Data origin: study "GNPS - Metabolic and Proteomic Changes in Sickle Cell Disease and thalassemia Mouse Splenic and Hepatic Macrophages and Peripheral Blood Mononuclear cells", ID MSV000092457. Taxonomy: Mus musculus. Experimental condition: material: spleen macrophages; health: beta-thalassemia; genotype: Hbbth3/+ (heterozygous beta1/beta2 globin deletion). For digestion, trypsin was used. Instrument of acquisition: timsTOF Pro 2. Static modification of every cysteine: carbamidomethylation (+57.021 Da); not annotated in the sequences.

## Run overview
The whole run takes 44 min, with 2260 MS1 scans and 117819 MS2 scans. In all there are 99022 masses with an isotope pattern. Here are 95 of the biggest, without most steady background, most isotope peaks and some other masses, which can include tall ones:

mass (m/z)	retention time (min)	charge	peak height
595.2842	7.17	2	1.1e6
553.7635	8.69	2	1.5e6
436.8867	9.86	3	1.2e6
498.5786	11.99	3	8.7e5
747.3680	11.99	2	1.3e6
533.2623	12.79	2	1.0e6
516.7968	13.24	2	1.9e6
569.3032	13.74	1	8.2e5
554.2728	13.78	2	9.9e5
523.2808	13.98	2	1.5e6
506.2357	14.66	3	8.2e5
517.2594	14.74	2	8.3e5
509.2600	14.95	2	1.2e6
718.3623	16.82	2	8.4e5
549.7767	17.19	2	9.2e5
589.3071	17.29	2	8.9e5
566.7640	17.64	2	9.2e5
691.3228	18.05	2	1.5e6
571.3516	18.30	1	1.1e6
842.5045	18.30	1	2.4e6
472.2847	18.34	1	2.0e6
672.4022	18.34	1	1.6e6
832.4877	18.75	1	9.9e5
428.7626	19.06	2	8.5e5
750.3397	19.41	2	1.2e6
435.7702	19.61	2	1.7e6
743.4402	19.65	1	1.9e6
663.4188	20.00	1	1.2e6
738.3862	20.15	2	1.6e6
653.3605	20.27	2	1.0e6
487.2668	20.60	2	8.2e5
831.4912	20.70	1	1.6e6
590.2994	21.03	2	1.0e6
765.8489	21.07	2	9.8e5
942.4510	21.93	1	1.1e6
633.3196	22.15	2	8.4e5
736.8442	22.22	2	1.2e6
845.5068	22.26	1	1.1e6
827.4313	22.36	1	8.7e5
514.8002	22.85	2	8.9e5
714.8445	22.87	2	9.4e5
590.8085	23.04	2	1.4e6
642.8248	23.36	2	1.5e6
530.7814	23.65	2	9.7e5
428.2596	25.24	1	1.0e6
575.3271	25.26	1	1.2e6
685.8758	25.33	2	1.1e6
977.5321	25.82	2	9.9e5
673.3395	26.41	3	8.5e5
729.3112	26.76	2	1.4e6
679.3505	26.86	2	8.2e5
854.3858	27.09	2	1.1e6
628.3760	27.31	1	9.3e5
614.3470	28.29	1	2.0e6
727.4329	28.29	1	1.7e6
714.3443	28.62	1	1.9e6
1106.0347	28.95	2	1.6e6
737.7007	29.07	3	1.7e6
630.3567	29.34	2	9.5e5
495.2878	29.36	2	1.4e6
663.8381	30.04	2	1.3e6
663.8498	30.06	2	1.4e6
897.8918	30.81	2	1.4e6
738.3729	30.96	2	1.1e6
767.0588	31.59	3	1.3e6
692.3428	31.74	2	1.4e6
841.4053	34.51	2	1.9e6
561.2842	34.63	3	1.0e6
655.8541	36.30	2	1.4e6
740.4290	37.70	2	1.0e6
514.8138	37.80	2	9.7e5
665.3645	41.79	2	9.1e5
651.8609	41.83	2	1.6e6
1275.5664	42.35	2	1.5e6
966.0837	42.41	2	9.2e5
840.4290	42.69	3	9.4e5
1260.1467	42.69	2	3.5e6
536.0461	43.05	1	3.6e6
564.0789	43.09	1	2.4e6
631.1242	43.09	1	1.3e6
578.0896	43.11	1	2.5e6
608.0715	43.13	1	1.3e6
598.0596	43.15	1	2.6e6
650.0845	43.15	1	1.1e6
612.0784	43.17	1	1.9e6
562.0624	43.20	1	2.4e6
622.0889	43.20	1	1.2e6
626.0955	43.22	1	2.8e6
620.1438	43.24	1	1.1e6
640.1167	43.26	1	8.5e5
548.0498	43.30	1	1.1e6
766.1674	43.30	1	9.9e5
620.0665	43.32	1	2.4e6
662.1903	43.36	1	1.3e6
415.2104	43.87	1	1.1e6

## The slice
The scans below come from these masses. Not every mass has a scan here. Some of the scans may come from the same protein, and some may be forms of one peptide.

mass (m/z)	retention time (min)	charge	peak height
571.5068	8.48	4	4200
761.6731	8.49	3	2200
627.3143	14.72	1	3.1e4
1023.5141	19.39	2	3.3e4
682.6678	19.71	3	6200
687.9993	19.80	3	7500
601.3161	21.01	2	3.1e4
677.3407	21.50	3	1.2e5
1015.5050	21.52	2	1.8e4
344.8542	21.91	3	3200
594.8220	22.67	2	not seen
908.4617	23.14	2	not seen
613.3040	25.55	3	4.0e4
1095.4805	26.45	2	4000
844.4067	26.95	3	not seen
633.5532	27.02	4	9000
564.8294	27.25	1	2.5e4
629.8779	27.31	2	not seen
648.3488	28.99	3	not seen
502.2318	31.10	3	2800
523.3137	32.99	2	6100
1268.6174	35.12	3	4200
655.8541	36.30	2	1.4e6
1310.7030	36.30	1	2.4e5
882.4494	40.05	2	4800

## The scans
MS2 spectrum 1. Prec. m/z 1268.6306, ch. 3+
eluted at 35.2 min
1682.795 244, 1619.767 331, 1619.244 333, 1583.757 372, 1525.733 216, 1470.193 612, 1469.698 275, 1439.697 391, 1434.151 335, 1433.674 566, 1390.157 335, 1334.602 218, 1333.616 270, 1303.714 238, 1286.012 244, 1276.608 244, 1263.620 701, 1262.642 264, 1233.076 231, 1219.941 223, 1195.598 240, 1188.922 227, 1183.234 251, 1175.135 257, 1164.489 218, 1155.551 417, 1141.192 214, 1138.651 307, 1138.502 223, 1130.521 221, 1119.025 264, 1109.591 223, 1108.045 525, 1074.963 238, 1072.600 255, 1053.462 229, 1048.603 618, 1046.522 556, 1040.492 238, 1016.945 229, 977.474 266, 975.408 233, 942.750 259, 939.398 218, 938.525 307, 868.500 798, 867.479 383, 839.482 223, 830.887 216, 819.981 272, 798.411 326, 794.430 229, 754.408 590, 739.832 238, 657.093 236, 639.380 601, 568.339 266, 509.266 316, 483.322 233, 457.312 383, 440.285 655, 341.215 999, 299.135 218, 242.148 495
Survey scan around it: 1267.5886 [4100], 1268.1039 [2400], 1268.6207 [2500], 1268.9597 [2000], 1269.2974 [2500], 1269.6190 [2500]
First choice: LQVVQADIASIDSDAVVHPTNTDFYTGGEVGNTLEK
How sure: 90%
Other contenders: -
Source protein: Core histone macro-H2A.1 (Macroh2a1, Q9QZQ8)
Annotation:
- 1040.49: y19 2+
- 1333.62: y25 2+
- 1390.16: y26 2+
- 1433.67: y27 2+
- 1525.73: y29 2+
- 1682.80: y32 2+
- 242.15: b2
- 341.22: b3
- 440.29: b4
- 568.34: b5
- 639.38: b6
- 754.41: b7
- 867.48: b8
- 938.53: b9
- 1138.65: b11
- 1195.60: b23 2+
- 1262.64: parent-H2O 3+

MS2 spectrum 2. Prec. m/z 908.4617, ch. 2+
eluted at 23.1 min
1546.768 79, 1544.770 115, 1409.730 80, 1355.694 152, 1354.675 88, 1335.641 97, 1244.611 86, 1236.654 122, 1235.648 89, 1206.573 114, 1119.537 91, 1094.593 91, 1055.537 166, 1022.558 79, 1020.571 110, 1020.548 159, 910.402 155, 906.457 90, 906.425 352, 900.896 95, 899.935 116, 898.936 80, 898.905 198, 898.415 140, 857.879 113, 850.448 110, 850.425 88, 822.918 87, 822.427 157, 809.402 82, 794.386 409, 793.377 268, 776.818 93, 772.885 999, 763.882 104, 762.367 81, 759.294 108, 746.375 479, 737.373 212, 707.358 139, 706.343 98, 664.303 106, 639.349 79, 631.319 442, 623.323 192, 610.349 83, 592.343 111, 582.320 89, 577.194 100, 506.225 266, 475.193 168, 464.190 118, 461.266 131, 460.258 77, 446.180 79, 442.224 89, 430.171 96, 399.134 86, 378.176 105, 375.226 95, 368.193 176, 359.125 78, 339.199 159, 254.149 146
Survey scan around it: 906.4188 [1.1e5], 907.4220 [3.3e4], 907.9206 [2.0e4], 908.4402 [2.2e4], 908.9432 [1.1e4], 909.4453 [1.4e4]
First choice: ATVPLQSNVIEASPDM(ox)K
How sure: 90%
Other contenders: -
Source protein: DnaJ heat shock protein family (Hsp40) member C13 (Dnajc13, D4AFX7)
Annotation:
- 506.23: y4
- 664.30: y6
- 906.43: y8
- 1119.54: y10
- 1206.57: y11
- 1544.77: y14
- 772.89: y14 2+
- 822.43: y15 2+
- 610.35: b6
- 1055.54: y10-CH4SO
- 763.88: y14-H2O 2+
- 254.15: b3-H2O
- 592.34: b6-H2O
- 899.94: parent-NH3 2+
- 639.35: int PLQSNV

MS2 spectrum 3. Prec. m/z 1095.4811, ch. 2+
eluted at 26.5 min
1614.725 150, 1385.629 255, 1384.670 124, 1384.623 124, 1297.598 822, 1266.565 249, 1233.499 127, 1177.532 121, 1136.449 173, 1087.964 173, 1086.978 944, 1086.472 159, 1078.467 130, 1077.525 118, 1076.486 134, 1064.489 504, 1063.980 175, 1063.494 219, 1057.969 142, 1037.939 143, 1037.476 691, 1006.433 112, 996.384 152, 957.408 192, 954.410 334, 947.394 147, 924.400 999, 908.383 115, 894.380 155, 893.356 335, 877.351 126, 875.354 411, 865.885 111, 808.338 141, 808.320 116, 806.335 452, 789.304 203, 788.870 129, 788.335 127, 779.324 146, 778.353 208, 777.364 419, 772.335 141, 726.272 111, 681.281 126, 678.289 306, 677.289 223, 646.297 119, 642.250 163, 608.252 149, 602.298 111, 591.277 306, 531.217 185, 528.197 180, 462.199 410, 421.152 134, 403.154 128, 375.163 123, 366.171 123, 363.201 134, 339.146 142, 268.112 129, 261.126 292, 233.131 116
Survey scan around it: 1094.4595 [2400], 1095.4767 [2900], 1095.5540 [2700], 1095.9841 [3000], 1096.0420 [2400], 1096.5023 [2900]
First choice: M(ox)LNSNTESPYLM(ox)WNNSTR
How sure: 99%
Other contenders: -
Source protein: DnaJ heat shock protein family (Hsp40) member C13 (Dnajc13, D4AFX7)
Annotation:
- 363.20: y3
- 591.28: y5
- 777.36: y6
- 924.40: y7
- 1037.48: y8
- 1297.60: y10
- 1384.62: y11
- 1614.73: y13
- 261.13: b2
- 375.16: b3
- 462.20: b4
- 677.29: b6
- 806.34: b7
- 893.36: b8
- 1266.57: b11
- 788.34: b7-H2O
- 789.30: b7-NH3
- 875.35: b8-H2O
- 1136.45: b10-NH3
- 233.13: a2
- 1086.47: parent-H2O 2+
- 1086.98: parent-NH3 2+

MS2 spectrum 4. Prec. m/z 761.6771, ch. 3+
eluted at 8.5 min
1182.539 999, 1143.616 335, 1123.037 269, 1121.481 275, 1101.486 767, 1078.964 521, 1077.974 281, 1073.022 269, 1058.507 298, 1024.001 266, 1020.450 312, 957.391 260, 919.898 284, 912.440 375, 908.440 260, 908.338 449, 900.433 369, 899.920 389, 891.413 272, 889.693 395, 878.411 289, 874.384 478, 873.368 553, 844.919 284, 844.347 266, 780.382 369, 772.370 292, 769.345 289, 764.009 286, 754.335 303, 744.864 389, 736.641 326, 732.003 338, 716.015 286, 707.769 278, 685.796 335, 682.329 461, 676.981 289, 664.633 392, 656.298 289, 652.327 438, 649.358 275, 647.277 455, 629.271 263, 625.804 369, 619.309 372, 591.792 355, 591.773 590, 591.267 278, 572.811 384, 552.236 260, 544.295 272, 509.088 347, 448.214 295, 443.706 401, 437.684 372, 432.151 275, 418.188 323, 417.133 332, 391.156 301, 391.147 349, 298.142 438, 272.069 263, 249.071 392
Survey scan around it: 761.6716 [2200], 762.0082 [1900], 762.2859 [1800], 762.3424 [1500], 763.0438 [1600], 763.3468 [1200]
First choice: KSCAAEPEVEPEAHEGDGDKK
How sure: 90%
Other contenders: -
Source protein: Hepatoma-derived growth factor (Hdgf, P51859)
Annotation:
- 619.31: y6
- 1182.54: y11
- 591.77: y11 2+
- 656.30: y12 2+
- 1077.97: y20 2+
- 647.28: b6
- 873.37: b8
- 1101.49: b10
- 874.38: y16-H2O 2+
- 629.27: b6-H2O
- 591.27: b11-NH3 2+
- 298.14: int AEP

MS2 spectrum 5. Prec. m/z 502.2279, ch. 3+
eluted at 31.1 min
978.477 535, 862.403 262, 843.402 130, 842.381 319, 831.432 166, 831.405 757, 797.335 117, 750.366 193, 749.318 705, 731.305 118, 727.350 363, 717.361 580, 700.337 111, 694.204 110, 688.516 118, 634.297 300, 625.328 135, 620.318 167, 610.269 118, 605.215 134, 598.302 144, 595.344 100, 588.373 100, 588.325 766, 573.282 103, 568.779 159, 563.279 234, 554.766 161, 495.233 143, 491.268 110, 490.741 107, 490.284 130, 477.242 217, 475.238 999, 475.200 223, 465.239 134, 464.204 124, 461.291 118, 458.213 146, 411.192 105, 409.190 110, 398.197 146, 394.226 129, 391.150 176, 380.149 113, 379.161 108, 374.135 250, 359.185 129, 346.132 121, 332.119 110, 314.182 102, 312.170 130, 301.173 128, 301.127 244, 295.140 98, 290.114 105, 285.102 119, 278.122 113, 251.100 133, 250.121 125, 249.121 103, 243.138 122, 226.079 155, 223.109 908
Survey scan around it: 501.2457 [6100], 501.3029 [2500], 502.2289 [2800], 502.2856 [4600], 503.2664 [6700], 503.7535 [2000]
First choice: SYEFFNELYHR
How sure: 99%
Other contenders: -
Source protein: DnaJ heat shock protein family (Hsp40) member C13 (Dnajc13, D4AFX7)
Annotation:
- 312.17: y2
- 475.24: y3
- 588.33: y4
- 717.36: y5
- 359.19: y5 2+
- 831.41: y6
- 978.48: y7
- 563.28: y8 2+
- 251.10: b2
- 380.15: b3
- 458.21: y3-NH3
- 700.34: y5-NH3
- 554.77: y8-NH3 2+
- 223.11: a2
- 295.14: int FF
- 301.13: int YH

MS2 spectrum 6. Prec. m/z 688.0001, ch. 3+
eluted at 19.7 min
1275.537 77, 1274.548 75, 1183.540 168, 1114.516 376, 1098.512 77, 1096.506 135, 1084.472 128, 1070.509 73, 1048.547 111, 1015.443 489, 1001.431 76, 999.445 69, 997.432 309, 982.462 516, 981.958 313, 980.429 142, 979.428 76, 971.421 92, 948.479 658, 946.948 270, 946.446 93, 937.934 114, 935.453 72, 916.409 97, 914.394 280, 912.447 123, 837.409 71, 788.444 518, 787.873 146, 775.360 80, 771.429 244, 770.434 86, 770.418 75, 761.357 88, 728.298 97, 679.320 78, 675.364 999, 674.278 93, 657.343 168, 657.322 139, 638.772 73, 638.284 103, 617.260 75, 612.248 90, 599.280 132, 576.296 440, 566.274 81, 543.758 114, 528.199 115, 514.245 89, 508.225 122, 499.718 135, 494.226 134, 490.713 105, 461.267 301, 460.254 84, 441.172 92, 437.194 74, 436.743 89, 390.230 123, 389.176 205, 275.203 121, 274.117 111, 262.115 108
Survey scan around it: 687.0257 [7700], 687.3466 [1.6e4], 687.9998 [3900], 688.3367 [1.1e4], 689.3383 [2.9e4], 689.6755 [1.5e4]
First choice: VAW(diox)VSHDSTVCLVDADKK
How sure: 90%
Other contenders: -
Source protein: Actin-related protein 2/3 complex subunit 1B (Arpc1b, Q9WV32)
Annotation:
- 275.20: y2
- 390.23: y3
- 461.27: y4
- 576.30: y5
- 675.36: y6
- 788.44: y7
- 948.48: y8
- 787.87: y14 2+
- 837.41: y15 2+
- 946.45: y16 2+
- 981.96: y17 2+
- 389.18: b3
- 914.39: b8
- 1015.44: b9
- 508.23: b9 2+
- 1114.52: b10
- 1274.55: b11
- 770.43: y7-H2O
- 771.43: y7-NH3
- 937.93: y16-NH3 2+
- 997.43: b9-H2O
- 1096.51: b10-H2O
- 441.17: int HDST
- 982.46: y17 2+ iso1

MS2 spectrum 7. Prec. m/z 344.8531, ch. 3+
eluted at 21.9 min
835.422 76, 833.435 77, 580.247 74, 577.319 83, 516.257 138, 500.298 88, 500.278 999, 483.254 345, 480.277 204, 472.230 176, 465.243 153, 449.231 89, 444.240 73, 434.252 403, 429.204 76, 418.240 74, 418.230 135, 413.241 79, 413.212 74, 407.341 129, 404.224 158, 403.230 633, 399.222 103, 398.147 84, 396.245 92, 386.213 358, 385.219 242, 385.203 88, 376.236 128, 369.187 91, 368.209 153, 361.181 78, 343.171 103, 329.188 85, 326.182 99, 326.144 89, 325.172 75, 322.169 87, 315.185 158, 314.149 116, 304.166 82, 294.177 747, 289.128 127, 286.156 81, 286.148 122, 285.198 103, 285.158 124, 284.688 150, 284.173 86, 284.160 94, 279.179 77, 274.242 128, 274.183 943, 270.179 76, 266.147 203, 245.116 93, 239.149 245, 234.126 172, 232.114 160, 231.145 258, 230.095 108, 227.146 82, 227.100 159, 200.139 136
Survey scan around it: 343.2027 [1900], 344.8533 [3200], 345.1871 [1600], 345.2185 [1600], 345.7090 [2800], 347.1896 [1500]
First choice: AKWFPEVR
How sure: 90%
Other contenders: -
Source protein: Ras-related C3 botulinum toxin substrate 2 (Rac2, Q05144)
Annotation:
- 274.18: y2
- 403.23: y3
- 500.28: y4
- 833.44: y6
- 200.14: b2
- 386.21: b3
- 385.22: y3-H2O
- 483.25: y4-NH3
- 368.21: b3-H2O
- 369.19: b3-NH3
- 516.26: b4-NH3

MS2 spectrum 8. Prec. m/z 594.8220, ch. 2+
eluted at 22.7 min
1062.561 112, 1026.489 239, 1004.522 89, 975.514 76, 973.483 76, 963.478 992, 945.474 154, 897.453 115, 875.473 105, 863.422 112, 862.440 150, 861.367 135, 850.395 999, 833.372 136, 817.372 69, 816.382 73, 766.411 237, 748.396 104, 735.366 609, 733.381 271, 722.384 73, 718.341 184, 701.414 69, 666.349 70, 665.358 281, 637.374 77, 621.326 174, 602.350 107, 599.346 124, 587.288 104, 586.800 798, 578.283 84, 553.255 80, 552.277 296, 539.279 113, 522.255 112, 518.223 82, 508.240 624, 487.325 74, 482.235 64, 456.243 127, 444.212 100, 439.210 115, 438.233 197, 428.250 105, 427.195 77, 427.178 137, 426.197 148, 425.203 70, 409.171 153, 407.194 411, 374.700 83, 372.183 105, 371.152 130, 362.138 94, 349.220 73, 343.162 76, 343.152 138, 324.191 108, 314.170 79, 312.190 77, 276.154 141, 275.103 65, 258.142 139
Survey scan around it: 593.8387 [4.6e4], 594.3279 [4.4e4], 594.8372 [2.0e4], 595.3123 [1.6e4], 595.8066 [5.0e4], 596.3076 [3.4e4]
First choice: LAESSVDLNLK
How sure: 90%
Other contenders: -
Source protein: Ubiquitin-like modifier-activating enzyme ATG7 (Atg7, Q9D906)
Annotation:
- 487.33: y4
- 602.35: y5
- 701.41: y6
- 875.47: y8
- 1004.52: y9
- 314.17: b3
Probable co-eluting peptide: QVLDNLTMEK/2 at m/z 595.81, with y2 276.15, y3 407.19, b4 456.24, y4 508.24, y5 621.33, y6 735.37, y7 850.40, y8 963.48

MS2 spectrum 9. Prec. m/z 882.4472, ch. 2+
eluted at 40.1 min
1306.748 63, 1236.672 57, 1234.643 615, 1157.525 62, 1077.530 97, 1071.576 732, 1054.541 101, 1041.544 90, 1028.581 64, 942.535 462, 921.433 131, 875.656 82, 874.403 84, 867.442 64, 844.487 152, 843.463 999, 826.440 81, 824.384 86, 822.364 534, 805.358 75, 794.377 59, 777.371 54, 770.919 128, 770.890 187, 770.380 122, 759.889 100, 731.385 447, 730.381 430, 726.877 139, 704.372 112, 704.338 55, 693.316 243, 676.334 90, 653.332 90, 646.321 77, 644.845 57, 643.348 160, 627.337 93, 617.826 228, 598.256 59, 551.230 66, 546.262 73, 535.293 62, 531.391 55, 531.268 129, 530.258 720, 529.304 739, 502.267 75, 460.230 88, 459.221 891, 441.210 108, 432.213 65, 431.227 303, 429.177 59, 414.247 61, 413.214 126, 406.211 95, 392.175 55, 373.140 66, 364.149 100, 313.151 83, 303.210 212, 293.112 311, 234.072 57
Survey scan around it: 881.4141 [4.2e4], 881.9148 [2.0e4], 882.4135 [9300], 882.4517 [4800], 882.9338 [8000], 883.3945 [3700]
First choice: (pyro)-EISFAYEVLSNPEKR
How sure: 75%
Other contenders: -
Source protein: DnaJ homolog subfamily A member 2 (Dnaja2, Q9QYJ0), if the peptide is right
Annotation:
- 303.21: y2
- 529.30: y4
- 643.35: y5
- 730.38: y6
- 843.46: y7
- 942.54: y8
- 1071.58: y9
- 1234.64: y10
- 617.83: y10 2+
- 653.33: y11 2+
- 726.88: y12 2+
- 770.38: y13 2+
- 459.22: b4
- 530.26: b5
- 693.32: b6
- 822.36: b7
- 921.43: b8
- 414.25: y3-H2O
- 826.44: y7-NH3
- 1054.54: y9-NH3
- 441.21: b4-H2O
- 431.23: a4
- 293.11: int YE
- 364.15: int AYE

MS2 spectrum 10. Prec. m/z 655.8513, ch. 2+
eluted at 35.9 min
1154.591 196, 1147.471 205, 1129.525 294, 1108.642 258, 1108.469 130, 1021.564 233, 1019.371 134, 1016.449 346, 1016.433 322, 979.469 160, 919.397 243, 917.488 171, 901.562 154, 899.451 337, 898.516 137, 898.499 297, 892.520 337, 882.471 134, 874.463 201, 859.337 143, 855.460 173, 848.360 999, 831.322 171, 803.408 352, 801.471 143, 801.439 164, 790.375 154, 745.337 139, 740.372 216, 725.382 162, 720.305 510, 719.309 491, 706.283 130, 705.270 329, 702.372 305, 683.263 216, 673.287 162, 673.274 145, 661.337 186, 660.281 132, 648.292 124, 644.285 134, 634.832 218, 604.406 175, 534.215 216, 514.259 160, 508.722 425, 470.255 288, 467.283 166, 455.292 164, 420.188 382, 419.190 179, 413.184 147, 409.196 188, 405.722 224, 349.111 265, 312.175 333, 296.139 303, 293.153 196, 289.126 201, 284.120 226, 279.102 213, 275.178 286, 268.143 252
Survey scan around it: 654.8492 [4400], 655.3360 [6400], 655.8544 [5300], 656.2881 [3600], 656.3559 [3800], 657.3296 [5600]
First choice: (pyro)-QLVALLRDEDR
How sure: 90%
Other contenders: -
Source protein: Epsin-1 (Epn1, Q80VP1)
Annotation:
- 419.19: y3
- 534.22: y4
- 803.41: y6
- 892.52: b8
- 1021.56: b9
- 673.29: y5-NH3
- 899.45: y7-NH3

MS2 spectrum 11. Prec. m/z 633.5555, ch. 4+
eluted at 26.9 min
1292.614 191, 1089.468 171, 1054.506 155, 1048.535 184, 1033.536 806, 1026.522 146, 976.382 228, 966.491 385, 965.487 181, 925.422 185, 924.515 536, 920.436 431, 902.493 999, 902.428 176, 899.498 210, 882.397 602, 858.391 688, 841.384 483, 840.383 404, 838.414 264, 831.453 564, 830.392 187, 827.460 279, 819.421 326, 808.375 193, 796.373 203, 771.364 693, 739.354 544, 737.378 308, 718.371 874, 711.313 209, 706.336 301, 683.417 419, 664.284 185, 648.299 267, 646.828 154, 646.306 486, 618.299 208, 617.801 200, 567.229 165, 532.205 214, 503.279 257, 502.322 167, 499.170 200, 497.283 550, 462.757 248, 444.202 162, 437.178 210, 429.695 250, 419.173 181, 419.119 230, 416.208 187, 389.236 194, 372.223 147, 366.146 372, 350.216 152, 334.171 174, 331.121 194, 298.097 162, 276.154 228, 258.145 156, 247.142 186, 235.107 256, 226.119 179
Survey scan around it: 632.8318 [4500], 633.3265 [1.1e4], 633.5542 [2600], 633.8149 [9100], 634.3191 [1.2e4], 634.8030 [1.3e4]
First choice: FVIHCNSPVWGADKCEELLEK
How sure: 99%
Other contenders: -
Source protein: Core histone macro-H2A.1 (Macroh2a1, Q9QZQ8)
Annotation:
- 276.15: y2
- 389.24: y3
- 502.32: y4
- 920.44: y7
- 1048.54: y8
- 617.80: y10 2+
- 646.31: y11 2+
- 739.35: y12 2+
- 247.14: b2
- 497.28: b4
- 771.36: b6
- 858.39: b7
- 429.70: b7 2+
- 1054.51: b9
- 258.15: y2-H2O
- 902.43: y7-H2O
- 840.38: b7-H2O
- 830.39: a7
- 350.22: int VIH
- 419.12: int CEE
- 499.17: int HCNS
- 532.21: int CEEL
- 618.30: y10 2+ iso1

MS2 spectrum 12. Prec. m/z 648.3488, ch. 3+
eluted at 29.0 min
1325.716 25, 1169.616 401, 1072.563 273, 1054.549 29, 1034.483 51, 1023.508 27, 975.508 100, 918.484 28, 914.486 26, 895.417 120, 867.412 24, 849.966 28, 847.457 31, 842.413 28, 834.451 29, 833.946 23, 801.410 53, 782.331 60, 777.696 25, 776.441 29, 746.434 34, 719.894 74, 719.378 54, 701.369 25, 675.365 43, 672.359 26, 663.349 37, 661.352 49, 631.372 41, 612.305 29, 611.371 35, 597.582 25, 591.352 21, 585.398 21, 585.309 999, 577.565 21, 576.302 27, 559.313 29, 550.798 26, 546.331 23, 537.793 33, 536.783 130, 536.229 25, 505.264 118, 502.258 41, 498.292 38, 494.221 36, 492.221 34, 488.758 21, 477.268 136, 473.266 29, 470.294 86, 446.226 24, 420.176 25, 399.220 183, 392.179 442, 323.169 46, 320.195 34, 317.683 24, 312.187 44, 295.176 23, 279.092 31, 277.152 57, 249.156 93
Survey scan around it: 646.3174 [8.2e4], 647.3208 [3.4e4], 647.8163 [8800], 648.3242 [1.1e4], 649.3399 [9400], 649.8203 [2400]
First choice: LYDILGVPPGASENELKK
How sure: 99%
Other contenders: -
Source protein: DnaJ homolog subfamily A member 2 (Dnaja2, Q9QYJ0)
Annotation:
- 631.37: y5
- 847.46: y7
- 918.48: y8
- 975.51: y9
- 1072.56: y10
- 536.78: y10 2+
- 1169.62: y11
- 585.31: y11 2+
- 1325.72: y13
- 663.35: y13 2+
- 719.89: y14 2+
- 776.44: y15 2+
- 833.95: y16 2+
- 277.15: b2
- 392.18: b3
- 505.26: b4
- 675.37: b6
- 1054.55: y10-H2O
- 576.30: y11-H2O 2+
- 249.16: a2
- 477.27: a4
- 323.17: int PPGA
- 399.22: int DILG
- 834.45: y16 2+ iso1

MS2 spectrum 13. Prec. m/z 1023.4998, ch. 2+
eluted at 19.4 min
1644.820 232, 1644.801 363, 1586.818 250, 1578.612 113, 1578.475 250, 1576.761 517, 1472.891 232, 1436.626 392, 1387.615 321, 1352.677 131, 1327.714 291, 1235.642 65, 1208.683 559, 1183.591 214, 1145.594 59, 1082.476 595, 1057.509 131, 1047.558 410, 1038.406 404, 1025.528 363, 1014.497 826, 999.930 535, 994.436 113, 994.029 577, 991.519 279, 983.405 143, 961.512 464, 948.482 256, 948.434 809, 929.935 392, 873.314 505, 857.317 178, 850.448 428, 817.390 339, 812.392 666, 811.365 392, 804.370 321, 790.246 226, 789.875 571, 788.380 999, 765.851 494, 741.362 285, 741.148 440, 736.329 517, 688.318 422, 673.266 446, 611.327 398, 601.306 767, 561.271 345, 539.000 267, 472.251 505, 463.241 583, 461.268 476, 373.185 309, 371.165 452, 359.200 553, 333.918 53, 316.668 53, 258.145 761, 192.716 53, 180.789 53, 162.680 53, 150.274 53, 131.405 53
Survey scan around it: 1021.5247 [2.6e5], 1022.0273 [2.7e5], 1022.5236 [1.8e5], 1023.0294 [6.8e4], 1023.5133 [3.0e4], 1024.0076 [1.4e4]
First choice: VAW(ox)VSHDSTVCLVDADKK
How sure: 40%
Other contenders: -
Source protein: Actin-related protein 2/3 complex subunit 1B (Arpc1b, Q9WV32), if the peptide is right
Annotation:
- 461.27: y4
- 948.48: y8
- 1047.56: y9
- 1235.64: y11
- 373.19: b3
- 472.25: b4
- 811.37: b7
- 929.94: y16-NH3 2+
- 1014.50: parent-H2O 2+

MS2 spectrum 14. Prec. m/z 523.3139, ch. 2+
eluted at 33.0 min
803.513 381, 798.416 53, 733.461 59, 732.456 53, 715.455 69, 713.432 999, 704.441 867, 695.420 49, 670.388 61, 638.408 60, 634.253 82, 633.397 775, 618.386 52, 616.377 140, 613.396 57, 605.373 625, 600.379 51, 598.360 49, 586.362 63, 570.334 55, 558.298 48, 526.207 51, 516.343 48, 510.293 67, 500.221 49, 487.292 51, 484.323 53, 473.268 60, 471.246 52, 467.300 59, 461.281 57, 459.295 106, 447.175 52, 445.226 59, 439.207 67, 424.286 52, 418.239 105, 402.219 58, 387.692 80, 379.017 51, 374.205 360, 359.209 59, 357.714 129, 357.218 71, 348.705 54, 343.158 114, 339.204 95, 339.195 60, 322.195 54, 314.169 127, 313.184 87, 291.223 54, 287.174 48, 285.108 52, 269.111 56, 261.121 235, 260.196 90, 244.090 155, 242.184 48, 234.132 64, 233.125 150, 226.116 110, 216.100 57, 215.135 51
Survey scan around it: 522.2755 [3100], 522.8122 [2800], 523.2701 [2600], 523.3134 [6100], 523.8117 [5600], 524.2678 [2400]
First choice: AELVPYLLK
How sure: 99%
Other contenders: -
Source protein: DnaJ heat shock protein family (Hsp40) member C13 (Dnajc13, D4AFX7)
Annotation:
- 260.20: y2
- 633.40: y5
- 732.46: y6
- 314.17: b3
- 510.29: b5
- 242.18: y2-H2O
- 616.38: y5-NH3

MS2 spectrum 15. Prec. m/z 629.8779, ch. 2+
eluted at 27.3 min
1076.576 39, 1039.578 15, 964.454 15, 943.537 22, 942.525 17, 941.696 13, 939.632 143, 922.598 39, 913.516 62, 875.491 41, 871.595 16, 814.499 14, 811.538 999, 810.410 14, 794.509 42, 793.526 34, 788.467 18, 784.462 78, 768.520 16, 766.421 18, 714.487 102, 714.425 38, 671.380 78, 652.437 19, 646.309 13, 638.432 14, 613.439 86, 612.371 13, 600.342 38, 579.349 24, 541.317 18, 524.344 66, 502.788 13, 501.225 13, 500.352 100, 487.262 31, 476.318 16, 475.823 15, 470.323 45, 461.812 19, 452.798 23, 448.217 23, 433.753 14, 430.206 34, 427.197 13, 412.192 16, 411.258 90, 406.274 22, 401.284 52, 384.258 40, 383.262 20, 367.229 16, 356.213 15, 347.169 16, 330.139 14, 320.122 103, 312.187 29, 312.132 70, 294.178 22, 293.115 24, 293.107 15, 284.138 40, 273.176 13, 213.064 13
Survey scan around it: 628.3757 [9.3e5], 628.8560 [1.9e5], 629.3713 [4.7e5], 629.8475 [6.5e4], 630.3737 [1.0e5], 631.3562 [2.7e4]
First choice: TW(diox)KPTLVILR
How sure: 90%
Other contenders: -
Source protein: Actin-related protein 2/3 complex subunit 1B (Arpc1b, Q9WV32)
Annotation:
- 401.28: y3
- 500.35: y4
- 613.44: y5
- 714.49: y6
- 811.54: y7
- 406.27: y7 2+
- 939.63: y8
- 470.32: y8 2+
- 579.35: y9 2+
- 320.12: b2
- 448.22: b3
- 646.31: b5
- 384.26: y3-NH3
- 793.53: y7-H2O
- 794.51: y7-NH3
- 922.60: y8-NH3
- 461.81: y8-NH3 2+
- 430.21: b3-H2O
- 347.17: int W(diox)K
- 411.26: int PTLV
- 524.34: int PTLVI

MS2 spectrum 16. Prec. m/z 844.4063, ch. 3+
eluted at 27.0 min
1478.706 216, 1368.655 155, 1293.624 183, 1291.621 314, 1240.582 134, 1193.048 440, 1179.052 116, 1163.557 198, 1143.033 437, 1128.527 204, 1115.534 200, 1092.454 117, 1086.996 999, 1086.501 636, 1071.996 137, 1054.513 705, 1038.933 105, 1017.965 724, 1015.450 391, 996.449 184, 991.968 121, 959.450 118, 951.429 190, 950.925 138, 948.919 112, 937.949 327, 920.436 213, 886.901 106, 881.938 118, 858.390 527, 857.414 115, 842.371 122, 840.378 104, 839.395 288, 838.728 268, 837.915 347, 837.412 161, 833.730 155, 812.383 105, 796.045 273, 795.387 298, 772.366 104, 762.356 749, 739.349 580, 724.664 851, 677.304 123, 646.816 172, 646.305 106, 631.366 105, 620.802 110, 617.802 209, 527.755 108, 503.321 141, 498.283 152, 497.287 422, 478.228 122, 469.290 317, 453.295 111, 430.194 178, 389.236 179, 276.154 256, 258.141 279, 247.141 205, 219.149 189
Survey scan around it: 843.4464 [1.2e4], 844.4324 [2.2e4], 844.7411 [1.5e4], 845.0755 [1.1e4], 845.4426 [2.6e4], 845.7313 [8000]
The same neutral mass as scan 11, at another charge and at about the same time. Shared peaks include scan 11's b7, b9, y2, y3, y7, y10 2+, y11 2+ and y12 2+.
First choice: FVIHCNSPVWGADKCEELLEK
How sure: 99%
Other contenders: -
Source protein: Core histone macro-H2A.1 (Macroh2a1, Q9QZQ8)
Annotation:
- 276.15: y2
- 389.24: y3
- 631.37: y5
- 920.44: y7
- 1163.56: y9
- 617.80: y10 2+
- 1291.62: y11
- 646.31: y11 2+
- 739.35: y12 2+
- 837.41: y14 2+
- 937.95: y16 2+
- 1017.97: y17 2+
- 1086.50: y18 2+
- 724.66: y18 3+
- 1143.03: y19 2+
- 762.36: y19 3+
- 795.39: y20 3+
- 247.14: b2
- 497.29: b4
- 858.39: b7
- 478.23: b8 2+
- 1054.51: b9
- 527.76: b9 2+
- 1240.58: b10
- 620.80: b10 2+
- 1368.66: b12
- 950.93: b16 2+
- 1015.45: b17 2+
- 1072.00: b18 2+
- 1128.53: b19 2+
- 1193.05: b20 2+
- 258.14: y2-H2O
- 840.38: b7-H2O
- 219.15: a2
- 469.29: a4
- 838.73: parent-NH3 3+
- 951.43: b16 2+ iso1
- 1087.00: y18 2+ iso1

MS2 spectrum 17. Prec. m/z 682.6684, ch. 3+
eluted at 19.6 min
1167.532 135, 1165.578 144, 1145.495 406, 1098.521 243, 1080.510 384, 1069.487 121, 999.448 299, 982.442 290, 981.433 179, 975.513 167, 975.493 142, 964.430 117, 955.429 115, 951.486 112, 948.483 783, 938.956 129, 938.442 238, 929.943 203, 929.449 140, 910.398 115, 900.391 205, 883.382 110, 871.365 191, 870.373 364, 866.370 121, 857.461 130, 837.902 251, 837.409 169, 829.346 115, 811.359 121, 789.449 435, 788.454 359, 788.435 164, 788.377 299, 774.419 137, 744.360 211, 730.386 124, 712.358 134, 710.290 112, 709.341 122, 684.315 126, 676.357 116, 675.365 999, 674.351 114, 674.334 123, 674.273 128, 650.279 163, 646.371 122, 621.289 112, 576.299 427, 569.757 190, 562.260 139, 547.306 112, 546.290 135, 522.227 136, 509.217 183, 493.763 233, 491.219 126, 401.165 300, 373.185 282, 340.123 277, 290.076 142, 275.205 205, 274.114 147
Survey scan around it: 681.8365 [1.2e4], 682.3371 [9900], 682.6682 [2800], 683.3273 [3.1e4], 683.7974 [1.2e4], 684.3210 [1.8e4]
Relative to scan 6, this peptide measures about 16.00 Da lighter. Shared peaks include that scan's y2, y5, y6, y7, y8 and y15 2+. Moved by the same mass, divided by the ion's charge: that scan's b3 to 373.19, b9 to 999.45, b10 to 1098.52, y16 2+ to 938.44.
First choice: VAW(ox)VSHDSTVCLVDADKK
How sure: 90%
Other contenders: -
Source protein: Actin-related protein 2/3 complex subunit 1B (Arpc1b, Q9WV32)
Annotation:
- 275.21: y2
- 576.30: y5
- 675.37: y6
- 788.45: y7
- 948.48: y8
- 744.36: y13 2+
- 837.41: y15 2+
- 938.44: y16 2+
- 373.19: b3
- 811.36: b7
- 999.45: b9
- 1098.52: b10
- 929.45: y16-H2O 2+
- 929.94: y16-NH3 2+
- 981.43: b9-H2O
- 491.22: b9-H2O 2+
- 1080.51: b10-H2O
- 340.12: int SHD
- 401.17: int VDAD

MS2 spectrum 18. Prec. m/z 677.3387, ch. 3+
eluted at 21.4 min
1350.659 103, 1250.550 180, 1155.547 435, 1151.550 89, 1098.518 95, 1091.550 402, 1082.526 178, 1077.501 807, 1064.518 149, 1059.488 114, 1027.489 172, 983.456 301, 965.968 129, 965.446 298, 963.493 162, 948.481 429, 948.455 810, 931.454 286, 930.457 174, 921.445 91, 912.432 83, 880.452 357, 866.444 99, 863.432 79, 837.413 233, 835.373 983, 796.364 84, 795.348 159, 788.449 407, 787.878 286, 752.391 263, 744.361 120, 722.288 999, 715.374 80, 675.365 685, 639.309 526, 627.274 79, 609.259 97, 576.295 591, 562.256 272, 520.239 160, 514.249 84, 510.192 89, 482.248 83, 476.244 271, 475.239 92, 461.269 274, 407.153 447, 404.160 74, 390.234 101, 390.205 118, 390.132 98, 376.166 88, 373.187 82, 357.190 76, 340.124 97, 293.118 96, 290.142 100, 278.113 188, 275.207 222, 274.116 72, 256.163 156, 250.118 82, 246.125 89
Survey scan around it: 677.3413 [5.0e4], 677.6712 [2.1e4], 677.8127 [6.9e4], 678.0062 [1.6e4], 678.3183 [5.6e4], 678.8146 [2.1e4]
Against scan 17, the neutral mass is about 15.99 Da lighter. Shared peaks include scan 17's y2, y5, y6, y7, y8, y13 2+ and y15 2+. Moved by the same mass, divided by the ion's charge: that scan's b3 to 357.19, b9 to 983.46, b10 to 1082.53, y16 2+ to 930.46.
First choice: VAWVSHDSTVCLVDADKK
How sure: 99%
Other contenders: -
Source protein: Actin-related protein 2/3 complex subunit 1B (Arpc1b, Q9WV32)
Annotation:
- 275.21: y2
- 390.23: y3
- 461.27: y4
- 576.30: y5
- 675.37: y6
- 788.45: y7
- 948.48: y8
- 1350.66: y12
- 744.36: y13 2+
- 787.88: y14 2+
- 837.41: y15 2+
- 930.46: y16 2+
- 965.97: y17 2+
- 357.19: b3
- 983.46: b9
- 1082.53: b10
- 931.45: y8-NH3
- 921.45: y16-H2O 2+
- 965.45: b9-H2O
- 1064.52: b10-H2O
- 340.12: int SHD
- 373.19: int WVS
Probable co-eluting peptide: VVGAM(ox)QLYSVDR/2 at m/z 677.34, with b3 256.16, y4 476.24, y5 639.31, b7 715.37, y6 752.39, y7 880.45, y8 1027.49, y9 1098.52, y10 1155.55

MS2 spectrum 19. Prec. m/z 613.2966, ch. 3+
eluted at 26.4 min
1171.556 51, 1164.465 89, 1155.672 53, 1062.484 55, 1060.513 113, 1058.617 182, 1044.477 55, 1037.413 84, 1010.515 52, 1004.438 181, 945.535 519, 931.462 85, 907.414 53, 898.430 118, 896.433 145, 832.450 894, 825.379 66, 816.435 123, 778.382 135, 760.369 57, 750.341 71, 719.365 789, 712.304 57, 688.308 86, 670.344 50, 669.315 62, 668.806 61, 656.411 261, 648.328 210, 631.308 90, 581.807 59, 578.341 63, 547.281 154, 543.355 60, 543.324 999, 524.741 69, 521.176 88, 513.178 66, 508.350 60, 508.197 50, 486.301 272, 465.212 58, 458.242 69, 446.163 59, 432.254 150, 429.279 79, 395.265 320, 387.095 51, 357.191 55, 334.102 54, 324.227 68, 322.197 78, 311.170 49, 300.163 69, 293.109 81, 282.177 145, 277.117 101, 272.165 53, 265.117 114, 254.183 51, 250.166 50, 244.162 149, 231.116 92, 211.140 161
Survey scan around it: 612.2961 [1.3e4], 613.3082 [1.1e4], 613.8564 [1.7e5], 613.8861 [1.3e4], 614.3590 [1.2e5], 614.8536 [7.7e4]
First choice: QPLYEFEDCLGGGKPK
How sure: 99%
Other contenders: -
Source protein: Ubiquitin-like modifier-activating enzyme ATG7 (Atg7, Q9D906)
Annotation:
- 244.16: y2
- 429.28: y4
- 486.30: y5
- 543.32: y6
- 272.17: y6 2+
- 656.41: y7
- 816.44: y8
- 931.46: y9
- 1060.51: y10
- 668.81: y12 2+
- 750.34: y13 2+
- 631.31: b5
- 778.38: b6
- 907.41: b7
- 760.37: b6-H2O
- 1004.44: b8-H2O
- 1164.47: b9-H2O
- 300.16: int GGGK
Probable co-eluting peptide: APILIATDVASR/2 at m/z 613.86, with b3 282.18, b4 395.27, y4 432.25, b5 508.35, y5 547.28, y6 648.33, y7 719.37, y8 832.45, y9 945.54, y10 1058.62, y11 1155.67

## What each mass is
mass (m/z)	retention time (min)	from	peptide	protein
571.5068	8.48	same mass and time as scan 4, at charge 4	KSCAAEPEVEPEAHEGDGDKK	Hdgf
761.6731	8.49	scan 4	KSCAAEPEVEPEAHEGDGDKK	Hdgf
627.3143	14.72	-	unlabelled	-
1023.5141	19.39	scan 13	VAW(ox)VSHDSTVCLVDADKK (only a guess)	Arpc1b, if the peptide is right
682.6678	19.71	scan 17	VAW(ox)VSHDSTVCLVDADKK	Arpc1b
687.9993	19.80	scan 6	VAW(diox)VSHDSTVCLVDADKK	Arpc1b
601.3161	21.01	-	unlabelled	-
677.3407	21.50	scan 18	VAWVSHDSTVCLVDADKK	Arpc1b
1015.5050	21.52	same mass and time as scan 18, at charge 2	VAWVSHDSTVCLVDADKK	Arpc1b
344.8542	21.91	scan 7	AKWFPEVR	Rac2
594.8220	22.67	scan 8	LAESSVDLNLK	Atg7
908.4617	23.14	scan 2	ATVPLQSNVIEASPDM(ox)K	Dnajc13
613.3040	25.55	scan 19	QPLYEFEDCLGGGKPK	Atg7
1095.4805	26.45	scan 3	M(ox)LNSNTESPYLM(ox)WNNSTR	Dnajc13
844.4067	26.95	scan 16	FVIHCNSPVWGADKCEELLEK	Macroh2a1
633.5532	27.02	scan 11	FVIHCNSPVWGADKCEELLEK	Macroh2a1
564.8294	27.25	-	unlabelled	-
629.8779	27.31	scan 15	TW(diox)KPTLVILR	Arpc1b
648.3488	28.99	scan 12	LYDILGVPPGASENELKK	Dnaja2
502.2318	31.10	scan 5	SYEFFNELYHR	Dnajc13
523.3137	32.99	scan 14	AELVPYLLK	Dnajc13
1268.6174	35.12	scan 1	LQVVQADIASIDSDAVVHPTNTDFYTGGEVGNTLEK	Macroh2a1
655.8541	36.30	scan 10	(pyro)-QLVALLRDEDR	Epn1
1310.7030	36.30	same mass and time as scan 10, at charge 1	(pyro)-QLVALLRDEDR	Epn1
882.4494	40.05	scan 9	(pyro)-EISFAYEVLSNPEKR (uncertain)	Dnaja2, if the peptide is right

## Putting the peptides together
- Scans 1, 11 and 16: 2 peptides of Core histone macro-H2A.1 (Macroh2a1, Q9QZQ8). These scans cover residues 197-232 and 269-289 of its 369 residues.
- Scans 2, 3, 5 and 14: 4 peptides of DnaJ heat shock protein family (Hsp40) member C13 (Dnajc13, D4AFX7). These scans cover residues 855-865, 958-974, 1637-1654 and 2136-2144 of its 2248 residues.
- Scans 6, 15, 17 and 18: 2 peptides of Actin-related protein 2/3 complex subunit 1B (Arpc1b, Q9WV32). These scans cover residues 85-94 and 217-234 of its 372 residues. Scan 13 may belong here too.
- Scans 8 and 19: 2 peptides of Ubiquitin-like modifier-activating enzyme ATG7 (Atg7, Q9D906). These scans cover residues 324-334 and 394-409 of its 698 residues.